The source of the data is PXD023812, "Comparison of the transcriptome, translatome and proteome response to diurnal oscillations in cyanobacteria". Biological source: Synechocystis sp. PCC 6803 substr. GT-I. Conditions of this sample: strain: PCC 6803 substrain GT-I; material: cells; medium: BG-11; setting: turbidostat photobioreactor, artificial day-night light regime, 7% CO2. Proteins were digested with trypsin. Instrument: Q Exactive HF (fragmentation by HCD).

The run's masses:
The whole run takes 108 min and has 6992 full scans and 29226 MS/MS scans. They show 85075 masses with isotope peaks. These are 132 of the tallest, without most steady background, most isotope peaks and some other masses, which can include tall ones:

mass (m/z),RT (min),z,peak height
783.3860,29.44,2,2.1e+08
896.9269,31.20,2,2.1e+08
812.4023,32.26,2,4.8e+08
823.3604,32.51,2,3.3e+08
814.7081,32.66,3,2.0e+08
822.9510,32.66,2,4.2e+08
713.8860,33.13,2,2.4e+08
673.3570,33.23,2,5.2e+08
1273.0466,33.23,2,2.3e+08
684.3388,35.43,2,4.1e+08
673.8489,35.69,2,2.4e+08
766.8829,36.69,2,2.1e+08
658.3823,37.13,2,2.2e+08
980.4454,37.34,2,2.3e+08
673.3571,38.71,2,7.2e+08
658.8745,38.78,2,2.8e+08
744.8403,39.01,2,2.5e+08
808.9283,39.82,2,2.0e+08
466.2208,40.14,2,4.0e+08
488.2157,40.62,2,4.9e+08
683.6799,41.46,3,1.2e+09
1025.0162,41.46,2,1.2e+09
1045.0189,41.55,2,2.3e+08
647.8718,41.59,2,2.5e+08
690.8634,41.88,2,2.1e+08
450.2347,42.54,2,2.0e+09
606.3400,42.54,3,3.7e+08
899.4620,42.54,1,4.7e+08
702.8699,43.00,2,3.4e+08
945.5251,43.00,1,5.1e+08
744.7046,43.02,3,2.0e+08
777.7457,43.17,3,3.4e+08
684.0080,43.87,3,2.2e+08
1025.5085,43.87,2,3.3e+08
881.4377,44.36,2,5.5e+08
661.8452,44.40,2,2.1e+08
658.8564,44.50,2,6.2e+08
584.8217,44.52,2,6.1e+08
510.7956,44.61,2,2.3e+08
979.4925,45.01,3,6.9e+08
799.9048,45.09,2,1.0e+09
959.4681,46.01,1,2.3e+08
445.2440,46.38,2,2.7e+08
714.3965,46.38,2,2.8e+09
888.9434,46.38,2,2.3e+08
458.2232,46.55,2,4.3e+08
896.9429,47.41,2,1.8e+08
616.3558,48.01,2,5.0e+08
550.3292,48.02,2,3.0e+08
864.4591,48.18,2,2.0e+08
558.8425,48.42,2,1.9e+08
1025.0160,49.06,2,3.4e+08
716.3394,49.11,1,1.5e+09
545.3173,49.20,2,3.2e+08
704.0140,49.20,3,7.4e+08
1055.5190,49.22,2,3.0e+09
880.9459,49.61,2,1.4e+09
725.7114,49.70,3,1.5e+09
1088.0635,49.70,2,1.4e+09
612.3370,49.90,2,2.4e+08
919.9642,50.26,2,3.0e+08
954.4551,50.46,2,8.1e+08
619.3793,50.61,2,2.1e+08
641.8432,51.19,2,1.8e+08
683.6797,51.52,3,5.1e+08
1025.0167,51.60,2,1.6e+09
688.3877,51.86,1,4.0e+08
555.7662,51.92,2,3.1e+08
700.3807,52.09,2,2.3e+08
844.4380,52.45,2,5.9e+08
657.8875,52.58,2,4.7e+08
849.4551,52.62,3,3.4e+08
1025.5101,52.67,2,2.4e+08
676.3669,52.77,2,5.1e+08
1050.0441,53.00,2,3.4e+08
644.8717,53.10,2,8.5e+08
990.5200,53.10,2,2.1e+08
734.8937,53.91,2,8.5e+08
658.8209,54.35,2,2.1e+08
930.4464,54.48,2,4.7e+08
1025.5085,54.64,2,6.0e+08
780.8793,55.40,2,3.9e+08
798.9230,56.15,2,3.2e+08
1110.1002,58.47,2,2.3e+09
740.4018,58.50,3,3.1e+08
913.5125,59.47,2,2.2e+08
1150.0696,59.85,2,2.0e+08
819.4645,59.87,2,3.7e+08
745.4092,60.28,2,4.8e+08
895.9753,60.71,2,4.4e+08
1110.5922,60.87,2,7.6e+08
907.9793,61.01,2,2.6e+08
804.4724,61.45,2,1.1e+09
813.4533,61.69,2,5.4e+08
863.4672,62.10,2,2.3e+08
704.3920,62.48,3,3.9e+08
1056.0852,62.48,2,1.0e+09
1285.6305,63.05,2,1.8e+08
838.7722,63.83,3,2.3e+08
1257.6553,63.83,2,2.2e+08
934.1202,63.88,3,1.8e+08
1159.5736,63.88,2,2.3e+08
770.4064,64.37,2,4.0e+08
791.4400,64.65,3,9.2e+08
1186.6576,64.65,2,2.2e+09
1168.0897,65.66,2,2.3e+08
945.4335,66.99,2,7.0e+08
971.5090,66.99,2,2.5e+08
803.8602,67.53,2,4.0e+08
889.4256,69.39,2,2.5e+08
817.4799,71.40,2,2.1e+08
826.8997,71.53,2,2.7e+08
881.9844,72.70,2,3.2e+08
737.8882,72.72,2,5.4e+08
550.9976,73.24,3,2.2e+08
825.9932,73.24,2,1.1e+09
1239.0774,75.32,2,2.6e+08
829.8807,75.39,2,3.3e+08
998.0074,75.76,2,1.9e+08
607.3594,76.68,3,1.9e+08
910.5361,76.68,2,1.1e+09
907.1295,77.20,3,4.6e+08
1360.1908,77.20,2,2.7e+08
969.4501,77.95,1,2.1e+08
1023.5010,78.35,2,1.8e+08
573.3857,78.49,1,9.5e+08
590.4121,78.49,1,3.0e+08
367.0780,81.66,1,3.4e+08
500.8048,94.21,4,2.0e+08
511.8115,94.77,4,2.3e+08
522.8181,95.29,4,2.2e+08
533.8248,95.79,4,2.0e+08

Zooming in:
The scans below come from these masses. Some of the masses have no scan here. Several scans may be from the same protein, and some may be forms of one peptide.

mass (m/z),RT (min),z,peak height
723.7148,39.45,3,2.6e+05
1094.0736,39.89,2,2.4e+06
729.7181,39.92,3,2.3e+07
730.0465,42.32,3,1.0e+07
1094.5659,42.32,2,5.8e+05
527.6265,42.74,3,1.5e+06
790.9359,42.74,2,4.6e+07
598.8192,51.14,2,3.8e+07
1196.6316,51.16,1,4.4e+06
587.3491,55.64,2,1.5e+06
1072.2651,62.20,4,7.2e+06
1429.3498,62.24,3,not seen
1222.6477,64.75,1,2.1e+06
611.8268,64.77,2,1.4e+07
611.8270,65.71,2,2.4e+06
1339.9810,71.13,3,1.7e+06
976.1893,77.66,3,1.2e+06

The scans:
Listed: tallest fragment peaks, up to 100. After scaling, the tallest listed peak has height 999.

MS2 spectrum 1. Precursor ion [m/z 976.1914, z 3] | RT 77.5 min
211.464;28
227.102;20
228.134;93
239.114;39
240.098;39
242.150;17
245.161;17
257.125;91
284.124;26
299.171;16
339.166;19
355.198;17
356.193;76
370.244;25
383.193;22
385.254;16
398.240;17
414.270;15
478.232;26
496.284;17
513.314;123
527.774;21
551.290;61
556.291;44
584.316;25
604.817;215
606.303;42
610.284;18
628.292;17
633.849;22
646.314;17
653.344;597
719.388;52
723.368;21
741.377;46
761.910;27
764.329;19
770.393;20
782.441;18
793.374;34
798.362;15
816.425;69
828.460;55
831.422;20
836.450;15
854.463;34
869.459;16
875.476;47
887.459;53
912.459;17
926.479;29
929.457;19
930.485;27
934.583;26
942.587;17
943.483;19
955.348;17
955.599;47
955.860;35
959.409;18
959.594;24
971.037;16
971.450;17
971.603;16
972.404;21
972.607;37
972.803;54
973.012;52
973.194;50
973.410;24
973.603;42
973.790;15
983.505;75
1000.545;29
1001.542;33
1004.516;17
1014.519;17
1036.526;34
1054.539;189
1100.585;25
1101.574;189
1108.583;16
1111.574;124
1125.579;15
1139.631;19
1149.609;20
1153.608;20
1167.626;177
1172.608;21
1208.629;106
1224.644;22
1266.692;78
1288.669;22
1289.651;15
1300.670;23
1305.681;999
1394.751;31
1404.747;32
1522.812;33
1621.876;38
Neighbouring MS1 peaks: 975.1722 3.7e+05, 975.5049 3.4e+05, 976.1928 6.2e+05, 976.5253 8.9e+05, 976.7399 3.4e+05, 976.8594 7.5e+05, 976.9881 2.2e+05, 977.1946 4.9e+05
Fragment ions: 1305.681 y12 | 653.344 y12++ | 604.817 y11++ | 1054.539 b11 | 1167.626 b12 | 1111.574 y10 | 513.314 y4 | 1208.629 y11 | 228.134 int(VQ) | 257.125 int(QQ) | 1266.692 b13 | 356.193 int(VQQ) | 983.505 b10 | 828.460 y7 | 741.377 b8 | 556.291 y10++ | 1621.876 b16 | 1036.526 b11-H2O | 854.463 b9 | 1522.812 b15 | 1404.747 y13 | 1394.751 b14 | 284.124 int(PAD) | 478.232 int(PPPAD) | 370.244 a5 | 723.368 b8-H2O | 1149.609 b12-H2O | 943.483 y8 | 1139.631 a12 | 610.284 b7-H2O | 628.292 b7 | 496.284 y4-NH3 | 1014.519 y9 | 242.150 b3 | 398.240 b5 | 385.254 y3 | 299.171 b4 | 836.450 b9-H2O
Best match: AGIGVDDILEAIVQQVPPPADTVDQPLR, 0.99
From: Elongation factor 4 (lepA, P74751)

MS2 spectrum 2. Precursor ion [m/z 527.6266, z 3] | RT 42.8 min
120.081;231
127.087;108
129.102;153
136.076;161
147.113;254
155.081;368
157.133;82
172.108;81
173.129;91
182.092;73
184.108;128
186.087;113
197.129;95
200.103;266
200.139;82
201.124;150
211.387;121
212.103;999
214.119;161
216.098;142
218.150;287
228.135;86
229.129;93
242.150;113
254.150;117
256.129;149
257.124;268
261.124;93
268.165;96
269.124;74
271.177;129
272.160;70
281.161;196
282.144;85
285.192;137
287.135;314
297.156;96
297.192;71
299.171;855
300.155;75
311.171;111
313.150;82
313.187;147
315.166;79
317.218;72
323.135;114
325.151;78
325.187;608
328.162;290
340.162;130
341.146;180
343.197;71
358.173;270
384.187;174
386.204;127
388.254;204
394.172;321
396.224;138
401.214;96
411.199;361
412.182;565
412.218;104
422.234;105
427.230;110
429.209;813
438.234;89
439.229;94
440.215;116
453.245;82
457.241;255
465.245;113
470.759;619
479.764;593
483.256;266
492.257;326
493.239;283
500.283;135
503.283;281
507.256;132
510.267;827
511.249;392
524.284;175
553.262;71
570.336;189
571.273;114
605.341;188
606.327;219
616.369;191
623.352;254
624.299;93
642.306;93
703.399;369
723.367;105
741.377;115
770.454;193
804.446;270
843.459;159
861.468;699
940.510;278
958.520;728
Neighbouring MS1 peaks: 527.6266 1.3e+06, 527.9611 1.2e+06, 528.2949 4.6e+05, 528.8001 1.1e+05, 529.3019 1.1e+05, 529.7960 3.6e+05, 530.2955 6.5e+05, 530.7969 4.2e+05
Fragment ions: 212.103 int(PN) | 299.171 b3 | 510.267 b5 | 958.520 y10 | 861.468 y9 | 470.759 y10-H2O++ | 325.187 int(PNL) | 479.764 y10++ | 703.399 y7 | 155.081 int(PG) | 492.257 b5-H2O | 218.150 y2 | 493.239 b5-NH3 | 503.283 y5 | 940.510 y10-H2O | 804.446 y8 | 200.103 b2 | 623.352 b6 | 147.113 y1 | 606.327 b6-NH3 | 388.254 y4 | 281.161 b3-H2O | 616.369 y6 | 605.341 b6-H2O | 843.459 y9-H2O | 129.102 y1-H2O | 201.124 y2-NH3 | 256.129 int(PGT) | 396.224 b4 | 271.177 a3 | 184.108 int(PN-CO) | 571.273 int(PGTSID) | 242.150 int(AVA) | 311.171 int(VPN) | 127.087 int(PG-CO) | 422.234 y9-H2O++ | 268.165 int(AVP) | 197.129 int(VP) | 228.135 int(NL) | 282.144 b3-NH3 | 200.139 y2-H2O | 172.108 a2 | 300.155 int(IDA) | 182.092 b2-H2O | 317.218 y3 | 343.197 y7-H2O++
Best match: QAVPNLPGTSIDAVAK, 0.99
From: Transketolase (tktA, P73282)

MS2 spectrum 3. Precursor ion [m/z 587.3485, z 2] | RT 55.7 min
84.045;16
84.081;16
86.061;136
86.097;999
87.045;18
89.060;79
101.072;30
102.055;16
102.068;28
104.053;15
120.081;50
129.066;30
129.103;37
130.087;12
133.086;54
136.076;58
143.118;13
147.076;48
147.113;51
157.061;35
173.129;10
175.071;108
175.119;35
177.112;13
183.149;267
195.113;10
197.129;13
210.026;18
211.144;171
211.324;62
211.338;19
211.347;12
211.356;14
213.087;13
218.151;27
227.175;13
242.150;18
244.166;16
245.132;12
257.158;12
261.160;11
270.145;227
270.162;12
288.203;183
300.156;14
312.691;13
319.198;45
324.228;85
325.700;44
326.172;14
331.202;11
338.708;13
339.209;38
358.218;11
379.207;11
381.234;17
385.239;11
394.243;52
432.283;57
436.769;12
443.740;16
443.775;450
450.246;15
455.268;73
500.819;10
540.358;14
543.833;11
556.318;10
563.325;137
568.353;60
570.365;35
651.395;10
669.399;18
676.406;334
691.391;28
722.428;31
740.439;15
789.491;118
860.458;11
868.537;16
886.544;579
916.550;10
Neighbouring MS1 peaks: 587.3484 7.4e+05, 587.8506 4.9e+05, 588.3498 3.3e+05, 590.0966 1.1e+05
Fragment ions: 86.097 immonium L/I | 886.544 y8 | 443.775 y8++ | 676.406 y6 | 183.149 int(LP-CO) | 270.145 b3-H2O | 211.144 int(LP) | 563.325 y5 | 789.491 y7 | 175.071 b2 | 324.228 int(LPI) | 455.268 int(PILM) | 568.353 int(PILML) | 432.283 y4 | 147.113 y1 | 147.076 a2 | 319.198 y3 | 129.103 y1-H2O | 157.061 b2-H2O | 218.151 y2 | 669.399 int(PILMLT) | 868.537 y8-H2O | 84.081 immonium K-NH3 | 104.053 immonium M | 227.175 int(IL) | 338.708 y6++ | 245.132 int(LM) | 130.087 y1-NH3 | 358.218 int(ILM) | 543.833 y10++
Best match: SSLPILMLTAK, 0.99
From: Two-component response regulator (slr6040, Q6YRW4)

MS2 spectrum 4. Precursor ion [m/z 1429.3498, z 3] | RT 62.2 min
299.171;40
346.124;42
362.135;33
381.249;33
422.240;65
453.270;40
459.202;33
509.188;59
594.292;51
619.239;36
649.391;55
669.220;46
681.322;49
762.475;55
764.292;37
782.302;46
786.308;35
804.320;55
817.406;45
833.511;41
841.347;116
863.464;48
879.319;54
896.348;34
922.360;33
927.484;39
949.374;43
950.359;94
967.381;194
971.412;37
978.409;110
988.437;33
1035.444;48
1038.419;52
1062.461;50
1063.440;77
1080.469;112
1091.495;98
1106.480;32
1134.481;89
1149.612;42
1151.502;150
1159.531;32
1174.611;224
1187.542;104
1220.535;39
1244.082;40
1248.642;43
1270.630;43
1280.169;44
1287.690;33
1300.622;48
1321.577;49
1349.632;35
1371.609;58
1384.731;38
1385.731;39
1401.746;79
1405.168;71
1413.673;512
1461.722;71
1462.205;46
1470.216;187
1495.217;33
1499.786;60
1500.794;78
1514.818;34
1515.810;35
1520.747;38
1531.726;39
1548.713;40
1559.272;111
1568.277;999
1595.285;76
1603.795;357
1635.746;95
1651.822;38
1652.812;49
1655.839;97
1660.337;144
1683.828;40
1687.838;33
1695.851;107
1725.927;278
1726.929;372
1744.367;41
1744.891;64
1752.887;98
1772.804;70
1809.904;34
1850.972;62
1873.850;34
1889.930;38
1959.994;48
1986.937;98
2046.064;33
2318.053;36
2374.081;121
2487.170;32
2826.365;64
Fragment ions: 1568.277 y29++ | 1413.673 y26++ | 1603.795 y30++ | 967.381 b8 | 1470.216 y27++ | 1151.502 b10 | 1660.337 y31++ | 2374.081 y22 | 841.347 y7 | 1080.469 b9 | 1559.272 y29-H2O++ | 978.409 y8 | 1695.851 y32++ | 1187.542 y22++ | 1091.495 y9 | 1986.937 y17 | 1752.887 y33++ | 1635.746 y14 | 950.359 b8-NH3 | 1134.481 b10-NH3 | 1063.440 b9-NH3 | 1595.285 y30-NH3++ | 1405.168 y26-NH3++ | 1772.804 y15 | 422.240 y3 | 509.188 b4 | 649.391 int(PVLPEL) | 879.319 b7-NH3 | 594.292 y5 | 1062.461 b9-H2O | 681.322 y6 | 1321.577 y11 | 1300.622 y24++ | 782.302 b6 | 669.220 b5 | 949.374 b8-H2O | 346.124 int(SEE) | 1744.367 y33-NH3++ | 1548.713 y13 | 453.270 int(LPEL) | 299.171 int(LNA) | 1244.082 y23++ | 1220.535 y10 | 1651.822 y31-NH3++ | 764.292 b6-H2O | 896.348 b7 | 1873.850 y16 | 459.202 int(C(cam)LNA) | 362.135 b3-H2O | 381.249 int(LAPV) | 2487.170 y23
Best match: YSEEC(cam)LNALAPVLPELIGGSADLTHSNLTELHC(cam)SGDFQK, 0.99
From: Transketolase (tktA, P73282)

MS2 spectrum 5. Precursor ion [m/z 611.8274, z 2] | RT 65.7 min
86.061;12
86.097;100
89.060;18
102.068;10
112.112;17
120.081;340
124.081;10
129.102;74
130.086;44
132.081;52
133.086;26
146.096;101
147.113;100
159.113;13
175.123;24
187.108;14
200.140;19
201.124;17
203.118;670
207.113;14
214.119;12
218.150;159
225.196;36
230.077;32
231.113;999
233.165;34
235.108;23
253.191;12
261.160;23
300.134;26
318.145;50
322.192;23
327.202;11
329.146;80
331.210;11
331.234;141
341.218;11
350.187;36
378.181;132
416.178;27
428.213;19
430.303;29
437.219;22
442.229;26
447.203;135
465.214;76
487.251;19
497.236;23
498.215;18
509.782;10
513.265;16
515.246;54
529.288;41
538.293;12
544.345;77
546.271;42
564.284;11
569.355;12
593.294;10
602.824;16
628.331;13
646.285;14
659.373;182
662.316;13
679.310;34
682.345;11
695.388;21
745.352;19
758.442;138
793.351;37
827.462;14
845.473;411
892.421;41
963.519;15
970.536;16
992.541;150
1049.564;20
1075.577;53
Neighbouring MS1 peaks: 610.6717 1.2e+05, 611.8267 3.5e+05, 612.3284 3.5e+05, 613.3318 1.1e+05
Fragment ions: 231.113 b2 | 203.118 a2 | 845.473 y8 | 120.081 immonium F | 659.373 y6 | 218.150 y2 | 992.541 y9 | 331.234 y3 | 758.442 y7 | 447.203 b4-H2O | 378.181 b3 | 146.096 a1 | 86.097 immonium L/I | 147.113 y1 | 329.146 int(VDN) | 544.345 y5 | 465.214 b4 | 129.102 y1-H2O | 130.086 y1-NH3 | 546.271 b5-H2O | 892.421 b8 | 793.351 b7 | 350.187 a3 | 679.310 b6 | 230.077 int(DN) | 430.303 y4 | 416.178 int(SVDN) | 442.229 int(DNVL) | 235.108 int(FS) | 437.219 a4 | 1049.564 y10 | 428.213 int(VDNV) | 200.140 y2-H2O | 201.124 y2-NH3 | 602.824 prec-H2O++ | 187.108 int(SV) | 207.113 int(FS-CO) | 827.462 y8-H2O | 159.113 int(SV-CO) | 214.119 int(NV) | 327.202 int(NVL) | 564.284 b5
Best match: (+26)-FGFSVDNVLAK, 0.75
From: Transketolase (tktA, P73282), if the peptide is right

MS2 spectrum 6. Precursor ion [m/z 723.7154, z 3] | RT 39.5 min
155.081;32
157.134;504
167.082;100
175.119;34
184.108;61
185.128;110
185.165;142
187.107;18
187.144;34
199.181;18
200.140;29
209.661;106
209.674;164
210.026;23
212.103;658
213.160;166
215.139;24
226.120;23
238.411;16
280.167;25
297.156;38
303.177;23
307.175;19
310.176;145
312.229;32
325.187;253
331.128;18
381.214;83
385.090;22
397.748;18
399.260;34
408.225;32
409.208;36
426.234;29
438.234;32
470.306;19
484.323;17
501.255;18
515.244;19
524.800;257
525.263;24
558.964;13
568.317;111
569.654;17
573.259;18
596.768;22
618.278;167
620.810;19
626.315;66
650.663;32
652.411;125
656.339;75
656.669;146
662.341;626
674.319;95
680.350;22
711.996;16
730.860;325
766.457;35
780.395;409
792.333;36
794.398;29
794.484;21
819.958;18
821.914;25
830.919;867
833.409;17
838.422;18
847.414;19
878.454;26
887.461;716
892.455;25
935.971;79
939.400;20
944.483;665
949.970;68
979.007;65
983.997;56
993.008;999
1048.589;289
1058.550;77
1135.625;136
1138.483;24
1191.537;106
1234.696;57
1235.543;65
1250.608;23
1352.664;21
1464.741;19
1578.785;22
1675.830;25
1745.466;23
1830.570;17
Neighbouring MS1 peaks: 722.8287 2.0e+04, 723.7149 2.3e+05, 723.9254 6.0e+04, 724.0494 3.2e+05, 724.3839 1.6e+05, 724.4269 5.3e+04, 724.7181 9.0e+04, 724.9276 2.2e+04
Fragment ions: 993.008 y19++ | 830.919 y16++ | 887.461 y17++ | 944.483 y18++ | 212.103 int(PN) | 662.341 y19+++ | 157.134 a2 | 780.395 y15++ | 730.860 y14++ | 325.187 int(IPN) | 213.160 int(VI) | 310.176 y2 | 185.165 int(VI-CO) | 185.128 b2 | 1191.537 y12 | 674.319 y13++ | 381.214 y3 | 935.971 y18-NH3++ | 626.315 y6 | 184.108 int(PN-CO) | 983.997 y19-H2O++ | 187.144 int(LT-CO) | 438.234 y4 | 426.234 int(PNLT) | 878.454 y17-H2O++ | 821.914 y16-H2O++ | 215.139 int(LT) | 525.263 y5 | 470.306 int(TVIR)
Best match: AIPNLTVIRPAD(-h2o)GNETSGAYK, 0.75 / AIPNLTVIRPADGNE(-h2o)TSGAYK, 0.05
Localization is not certain.
From: Transketolase (tktA, P73282)

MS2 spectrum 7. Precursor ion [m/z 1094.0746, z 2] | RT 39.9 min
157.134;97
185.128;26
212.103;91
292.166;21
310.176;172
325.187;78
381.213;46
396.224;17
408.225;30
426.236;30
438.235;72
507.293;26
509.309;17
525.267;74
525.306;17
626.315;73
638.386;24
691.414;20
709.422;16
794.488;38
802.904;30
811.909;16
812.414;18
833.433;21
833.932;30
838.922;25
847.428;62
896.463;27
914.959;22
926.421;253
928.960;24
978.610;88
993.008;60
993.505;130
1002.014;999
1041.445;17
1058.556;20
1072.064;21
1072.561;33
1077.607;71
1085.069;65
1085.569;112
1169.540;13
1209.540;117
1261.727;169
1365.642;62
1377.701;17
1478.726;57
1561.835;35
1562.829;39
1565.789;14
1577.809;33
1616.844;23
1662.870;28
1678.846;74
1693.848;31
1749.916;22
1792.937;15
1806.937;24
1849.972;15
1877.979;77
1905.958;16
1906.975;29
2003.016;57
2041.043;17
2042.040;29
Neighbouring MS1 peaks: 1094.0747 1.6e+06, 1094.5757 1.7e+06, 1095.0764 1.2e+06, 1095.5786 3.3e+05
Fragment ions: 1002.014 y19++ | 926.421 y9 | 310.176 y2 | 1261.727 b12 | 993.505 y19-NH3++ | 1209.540 y12 | 1085.569 prec-NH3++ | 157.134 a2 | 212.103 int(PN) | 978.610 b9 | 325.187 int(IPN) | 1877.979 b19 | 1678.846 y16 | 525.267 y5 | 626.315 y6 | 438.235 y4 | 1085.069 prec-H2O++ | 1365.642 y13 | 993.008 y19-H2O++ | 1478.726 y14 | 2003.016 y19 | 381.213 y3 | 1562.829 b15 iso1 | 1561.835 b15 | 426.236 int(PNLT) | 1906.975 y18 iso1 | 2042.040 b20 iso1 | 1662.870 b16 | 896.463 y17++ | 185.128 b2 | 1806.937 b18 | 638.386 int(PNLTVI) | 1749.916 b17 | 292.166 y2-H2O | 691.414 b7-H2O | 1058.556 y20++ | 2041.043 b20 | 396.224 b4 | 509.309 b5 | 1041.445 y10 | 525.306 int(PNLTV) | 709.422 b7 | 1905.958 y18 | 1849.972 a19
Best match: AIPNLTVIRPADGNETSGAYK, 0.99
From: Transketolase (tktA, P73282)

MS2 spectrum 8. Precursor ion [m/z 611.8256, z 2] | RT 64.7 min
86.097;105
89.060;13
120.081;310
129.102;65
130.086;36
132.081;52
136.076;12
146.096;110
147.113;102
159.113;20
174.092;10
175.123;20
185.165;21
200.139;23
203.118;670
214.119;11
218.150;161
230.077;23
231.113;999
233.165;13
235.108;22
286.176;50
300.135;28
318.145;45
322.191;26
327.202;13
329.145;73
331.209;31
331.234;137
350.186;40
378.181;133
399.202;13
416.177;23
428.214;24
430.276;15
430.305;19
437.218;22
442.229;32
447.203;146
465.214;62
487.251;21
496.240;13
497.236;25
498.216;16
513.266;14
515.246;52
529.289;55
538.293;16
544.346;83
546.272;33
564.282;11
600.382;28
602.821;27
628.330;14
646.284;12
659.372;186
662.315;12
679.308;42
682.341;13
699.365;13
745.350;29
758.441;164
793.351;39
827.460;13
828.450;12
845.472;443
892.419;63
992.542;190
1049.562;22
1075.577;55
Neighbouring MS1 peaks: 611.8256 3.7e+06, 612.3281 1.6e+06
Fragment ions: 231.113 b2 | 203.118 a2 | 845.472 y8 | 120.081 immonium F | 992.542 y9 | 659.372 y6 | 758.441 y7 | 218.150 y2 | 447.203 b4-H2O | 331.234 y3 | 378.181 b3 | 146.096 a1 | 86.097 immonium L/I | 147.113 y1 | 544.346 y5 | 329.145 int(VDN) | 129.102 y1-H2O | 892.419 b8 | 465.214 b4 | 679.308 b6 | 350.186 a3 | 793.351 b7 | 130.086 y1-NH3 | 546.272 b5-H2O | 442.229 int(DNVL) | 602.821 prec-H2O++ | 428.214 int(VDNV) | 230.077 int(DN) | 200.139 y2-H2O | 416.177 int(SVDN) | 235.108 int(FS) | 1049.562 y10 | 437.218 a4 | 430.305 y4 | 827.460 y8-H2O | 327.202 int(NVL) | 828.450 y8-NH3 | 214.119 int(NV) | 564.282 b5 | 174.092 b1
Best match: (+26)-FGFSVDNVLAK, 0.85
From: Transketolase (tktA, P73282)

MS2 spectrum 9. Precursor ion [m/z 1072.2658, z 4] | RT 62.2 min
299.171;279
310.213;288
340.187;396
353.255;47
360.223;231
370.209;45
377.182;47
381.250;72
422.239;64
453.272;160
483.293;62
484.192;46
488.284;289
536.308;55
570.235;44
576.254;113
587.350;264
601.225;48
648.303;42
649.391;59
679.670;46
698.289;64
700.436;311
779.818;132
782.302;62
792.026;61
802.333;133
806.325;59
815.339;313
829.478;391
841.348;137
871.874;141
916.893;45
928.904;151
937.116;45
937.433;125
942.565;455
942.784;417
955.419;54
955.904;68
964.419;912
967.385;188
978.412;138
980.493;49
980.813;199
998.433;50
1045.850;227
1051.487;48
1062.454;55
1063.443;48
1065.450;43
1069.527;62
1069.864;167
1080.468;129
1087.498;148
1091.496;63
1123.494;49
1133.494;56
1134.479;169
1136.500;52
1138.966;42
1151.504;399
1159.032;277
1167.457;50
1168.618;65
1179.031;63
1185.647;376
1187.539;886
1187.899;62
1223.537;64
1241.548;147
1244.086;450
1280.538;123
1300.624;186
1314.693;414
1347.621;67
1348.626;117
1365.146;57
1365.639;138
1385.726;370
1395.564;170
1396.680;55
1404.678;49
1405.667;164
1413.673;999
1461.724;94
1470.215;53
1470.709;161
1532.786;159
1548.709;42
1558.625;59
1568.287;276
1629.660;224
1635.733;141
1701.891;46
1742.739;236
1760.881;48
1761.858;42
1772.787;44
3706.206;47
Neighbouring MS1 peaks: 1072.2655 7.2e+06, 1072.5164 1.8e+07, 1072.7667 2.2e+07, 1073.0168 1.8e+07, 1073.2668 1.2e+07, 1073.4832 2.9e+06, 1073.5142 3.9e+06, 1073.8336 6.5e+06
The same neutral mass as scan 4, in a different charge state and at about the same time. Recurring here: scan 4's y14, y15, y22++, y23++, y24++, y26++, y27++ and y29++.
Fragment ions: 1413.673 y26++ | 1187.539 y22++ | 1244.086 y23++ | 942.784 y26+++ | 1151.504 b10 | 340.187 int(LPE) | 310.213 int(PVL) | 299.171 int(LNA) | 1159.032 y21++ | 1568.287 y29++ | 1045.850 y29+++ | 967.385 b8 | 1300.624 y24++ | 1134.479 b10-NH3 | 1069.864 y30+++ iso1 | 1470.709 y27++ iso1 | 453.272 int(LPEL) | 928.904 y16-NH3++ | 1635.733 y14 | 978.412 y8 | 1365.639 y25++ iso1 | 841.348 y7 | 1080.468 b9 | 937.433 y16++ | 381.250 int(LAPV) | 1347.621 b12 | 422.239 y3 | 1179.031 y22-NH3++ | 1091.496 y9 | 1069.527 y30+++ | 782.302 b6 | 792.026 y22+++ | 649.391 int(PVLPEL) | 1365.146 y25++ | 1133.494 b10-H2O | 536.308 int(PVLPE) | 1062.454 b9-H2O | 1470.215 y27++ | 1404.678 y26-H2O++ | 1051.487 y18++ | 1063.443 b9-NH3 | 370.209 int(NALA) | 1772.787 y15 | 1548.709 y13
Best match: YSEEC(cam)LNALAPVLPELIGGSADLTHSNLTELHC(cam)SGDFQK, 0.99
From: Transketolase (tktA, P73282)

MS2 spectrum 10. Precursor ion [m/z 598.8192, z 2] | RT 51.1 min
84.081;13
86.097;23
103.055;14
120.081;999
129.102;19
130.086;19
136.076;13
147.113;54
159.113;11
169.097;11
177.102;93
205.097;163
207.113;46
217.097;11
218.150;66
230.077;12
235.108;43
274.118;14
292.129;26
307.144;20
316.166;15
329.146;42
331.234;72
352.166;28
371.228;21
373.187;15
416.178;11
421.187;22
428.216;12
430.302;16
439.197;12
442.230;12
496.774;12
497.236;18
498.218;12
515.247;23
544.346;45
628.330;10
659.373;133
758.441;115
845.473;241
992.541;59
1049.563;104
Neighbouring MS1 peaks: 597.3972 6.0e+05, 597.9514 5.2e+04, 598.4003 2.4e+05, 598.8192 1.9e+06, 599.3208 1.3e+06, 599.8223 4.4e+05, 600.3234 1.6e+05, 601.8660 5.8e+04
Compared with scan 8, this peptide measures about 26.01 Da lighter. Recurring here: that scan's y3, y4, y5, y6, y7, y8, y9 and y10. Moved by the same mass: scan 8's b2 to 205.097, b3 to 352.166, b4 to 439.197.
Fragment ions: 120.081 immonium F | 845.473 y8 | 205.097 b2 | 659.373 y6 | 758.441 y7 | 1049.563 y10 | 177.102 a2 | 331.234 y3 | 218.150 y2 | 992.541 y9 | 147.113 y1 | 207.113 int(FS-CO) | 544.346 y5 | 235.108 int(FS) | 329.146 int(VDN) | 352.166 b3 | 292.129 int(GFS) | 86.097 immonium L/I | 421.187 b4-H2O | 130.086 y1-NH3 | 129.102 y1-H2O | 430.302 y4 | 274.118 int(GFS-H2O) | 84.081 immonium K-NH3 | 442.230 int(DNVL) | 496.774 y9++ | 428.216 int(VDNV) | 439.197 b4 | 230.077 int(DN) | 217.097 int(FS-H2O) | 416.178 int(SVDN)
Best match: FGFSVDNVLAK, 0.99
From: Transketolase (tktA, P73282)

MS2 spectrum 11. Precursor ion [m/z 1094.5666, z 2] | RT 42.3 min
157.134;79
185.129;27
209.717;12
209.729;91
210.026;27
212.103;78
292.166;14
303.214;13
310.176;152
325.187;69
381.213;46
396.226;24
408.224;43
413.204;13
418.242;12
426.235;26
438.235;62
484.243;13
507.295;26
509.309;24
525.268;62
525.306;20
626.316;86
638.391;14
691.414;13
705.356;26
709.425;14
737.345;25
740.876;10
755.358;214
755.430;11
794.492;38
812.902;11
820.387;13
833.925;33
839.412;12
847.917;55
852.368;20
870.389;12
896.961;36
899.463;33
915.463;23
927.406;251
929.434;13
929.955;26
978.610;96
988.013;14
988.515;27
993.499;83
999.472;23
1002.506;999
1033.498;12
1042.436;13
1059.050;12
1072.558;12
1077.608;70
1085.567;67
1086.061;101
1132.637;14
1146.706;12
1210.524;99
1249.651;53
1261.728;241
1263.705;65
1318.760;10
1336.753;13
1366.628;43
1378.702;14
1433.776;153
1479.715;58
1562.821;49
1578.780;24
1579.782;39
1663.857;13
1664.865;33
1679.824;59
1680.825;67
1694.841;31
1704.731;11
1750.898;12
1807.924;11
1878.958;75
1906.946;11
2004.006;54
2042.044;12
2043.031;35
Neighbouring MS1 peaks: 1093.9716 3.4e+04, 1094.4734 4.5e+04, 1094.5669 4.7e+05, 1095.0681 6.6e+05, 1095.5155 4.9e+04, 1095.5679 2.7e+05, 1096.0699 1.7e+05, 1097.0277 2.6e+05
Relative to scan 7, this peptide measures about 0.98 Da heavier. Shared peaks include that scan's b7, b9, b12, y2, y3, y4, y5 and y6. Shifted by that mass: that scan's b15 to 1562.821, b16 to 1663.857, b17 to 1750.898, b18 to 1807.924, b19 to 1878.958.
Fragment ions: 1002.506 y19++ | 927.406 y9 | 1261.728 b12 | 755.358 y7 | 1433.776 b14 | 310.176 y2 | 1086.061 prec-NH3++ | 1210.524 y12 | 978.610 b9 | 626.316 y6 | 993.499 y19-H2O++ | 157.134 a2 | 212.103 int(PN) | 1878.958 b19 | 325.187 int(IPN) | 1680.825 y16 iso1 | 1085.567 prec-H2O++ | 525.268 y5 | 438.235 y4 | 1679.824 y16 | 1479.715 y14 | 2004.006 y19 | 1562.821 b15 | 381.213 y3 | 1366.628 y13 | 1579.782 y15 iso1 | 896.961 y17++ | 185.129 b2 | 426.235 int(PNLT) | 737.345 y7-H2O | 509.309 b5 | 1578.780 y15 | 396.226 b4 | 852.368 y8-H2O | 525.306 int(PNLTV) | 638.391 int(PNLTVI) | 292.166 y2-H2O | 709.425 b7 | 691.414 b7-H2O | 1042.436 y10 | 1663.857 b16 | 1059.050 y20++ | 1146.706 b11 | 1750.898 b17 | 870.389 y8 | 1807.924 b18 | 1906.946 y18 | 1318.760 b13
Best match: AIPNLTVIRPADGN(deam)ETSGAYK, 0.99
From: Transketolase (tktA, P73282)

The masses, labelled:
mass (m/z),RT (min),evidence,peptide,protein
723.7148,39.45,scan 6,AIPNLTVIRPAD(-h2o)GNETSGAYK (site uncertain),tktA
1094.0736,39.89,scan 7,AIPNLTVIRPADGNETSGAYK,tktA
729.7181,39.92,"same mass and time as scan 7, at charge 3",AIPNLTVIRPADGNETSGAYK,tktA
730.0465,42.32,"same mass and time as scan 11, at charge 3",AIPNLTVIRPADGN(deam)ETSGAYK,tktA
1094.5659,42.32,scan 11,AIPNLTVIRPADGN(deam)ETSGAYK,tktA
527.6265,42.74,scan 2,QAVPNLPGTSIDAVAK,tktA
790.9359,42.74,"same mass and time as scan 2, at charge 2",QAVPNLPGTSIDAVAK,tktA
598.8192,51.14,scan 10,FGFSVDNVLAK,tktA
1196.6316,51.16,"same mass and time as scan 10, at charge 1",FGFSVDNVLAK,tktA
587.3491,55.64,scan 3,SSLPILMLTAK,Two-component response regulator (Q6YRW4)
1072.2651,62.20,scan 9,YSEEC(cam)LNALAPVLPELIGGSADLTHSNLTELHC(cam)SGDFQK,tktA
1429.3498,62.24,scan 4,YSEEC(cam)LNALAPVLPELIGGSADLTHSNLTELHC(cam)SGDFQK,tktA
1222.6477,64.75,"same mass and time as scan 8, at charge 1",(+26)-FGFSVDNVLAK,tktA
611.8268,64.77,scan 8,(+26)-FGFSVDNVLAK,tktA
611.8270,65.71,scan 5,(+26)-FGFSVDNVLAK (uncertain),"tktA, if the peptide is right"
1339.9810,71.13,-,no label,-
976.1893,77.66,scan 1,AGIGVDDILEAIVQQVPPPADTVDQPLR,lepA

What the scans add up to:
- Scans 2, 4, 6, 7, 8, 9, 10 and 11: 4 peptides of Transketolase (tktA, P73282). These scans cover residues 364-402, 490-510, 529-544 and 654-664 of its 670 residues. Scan 5 may belong here too.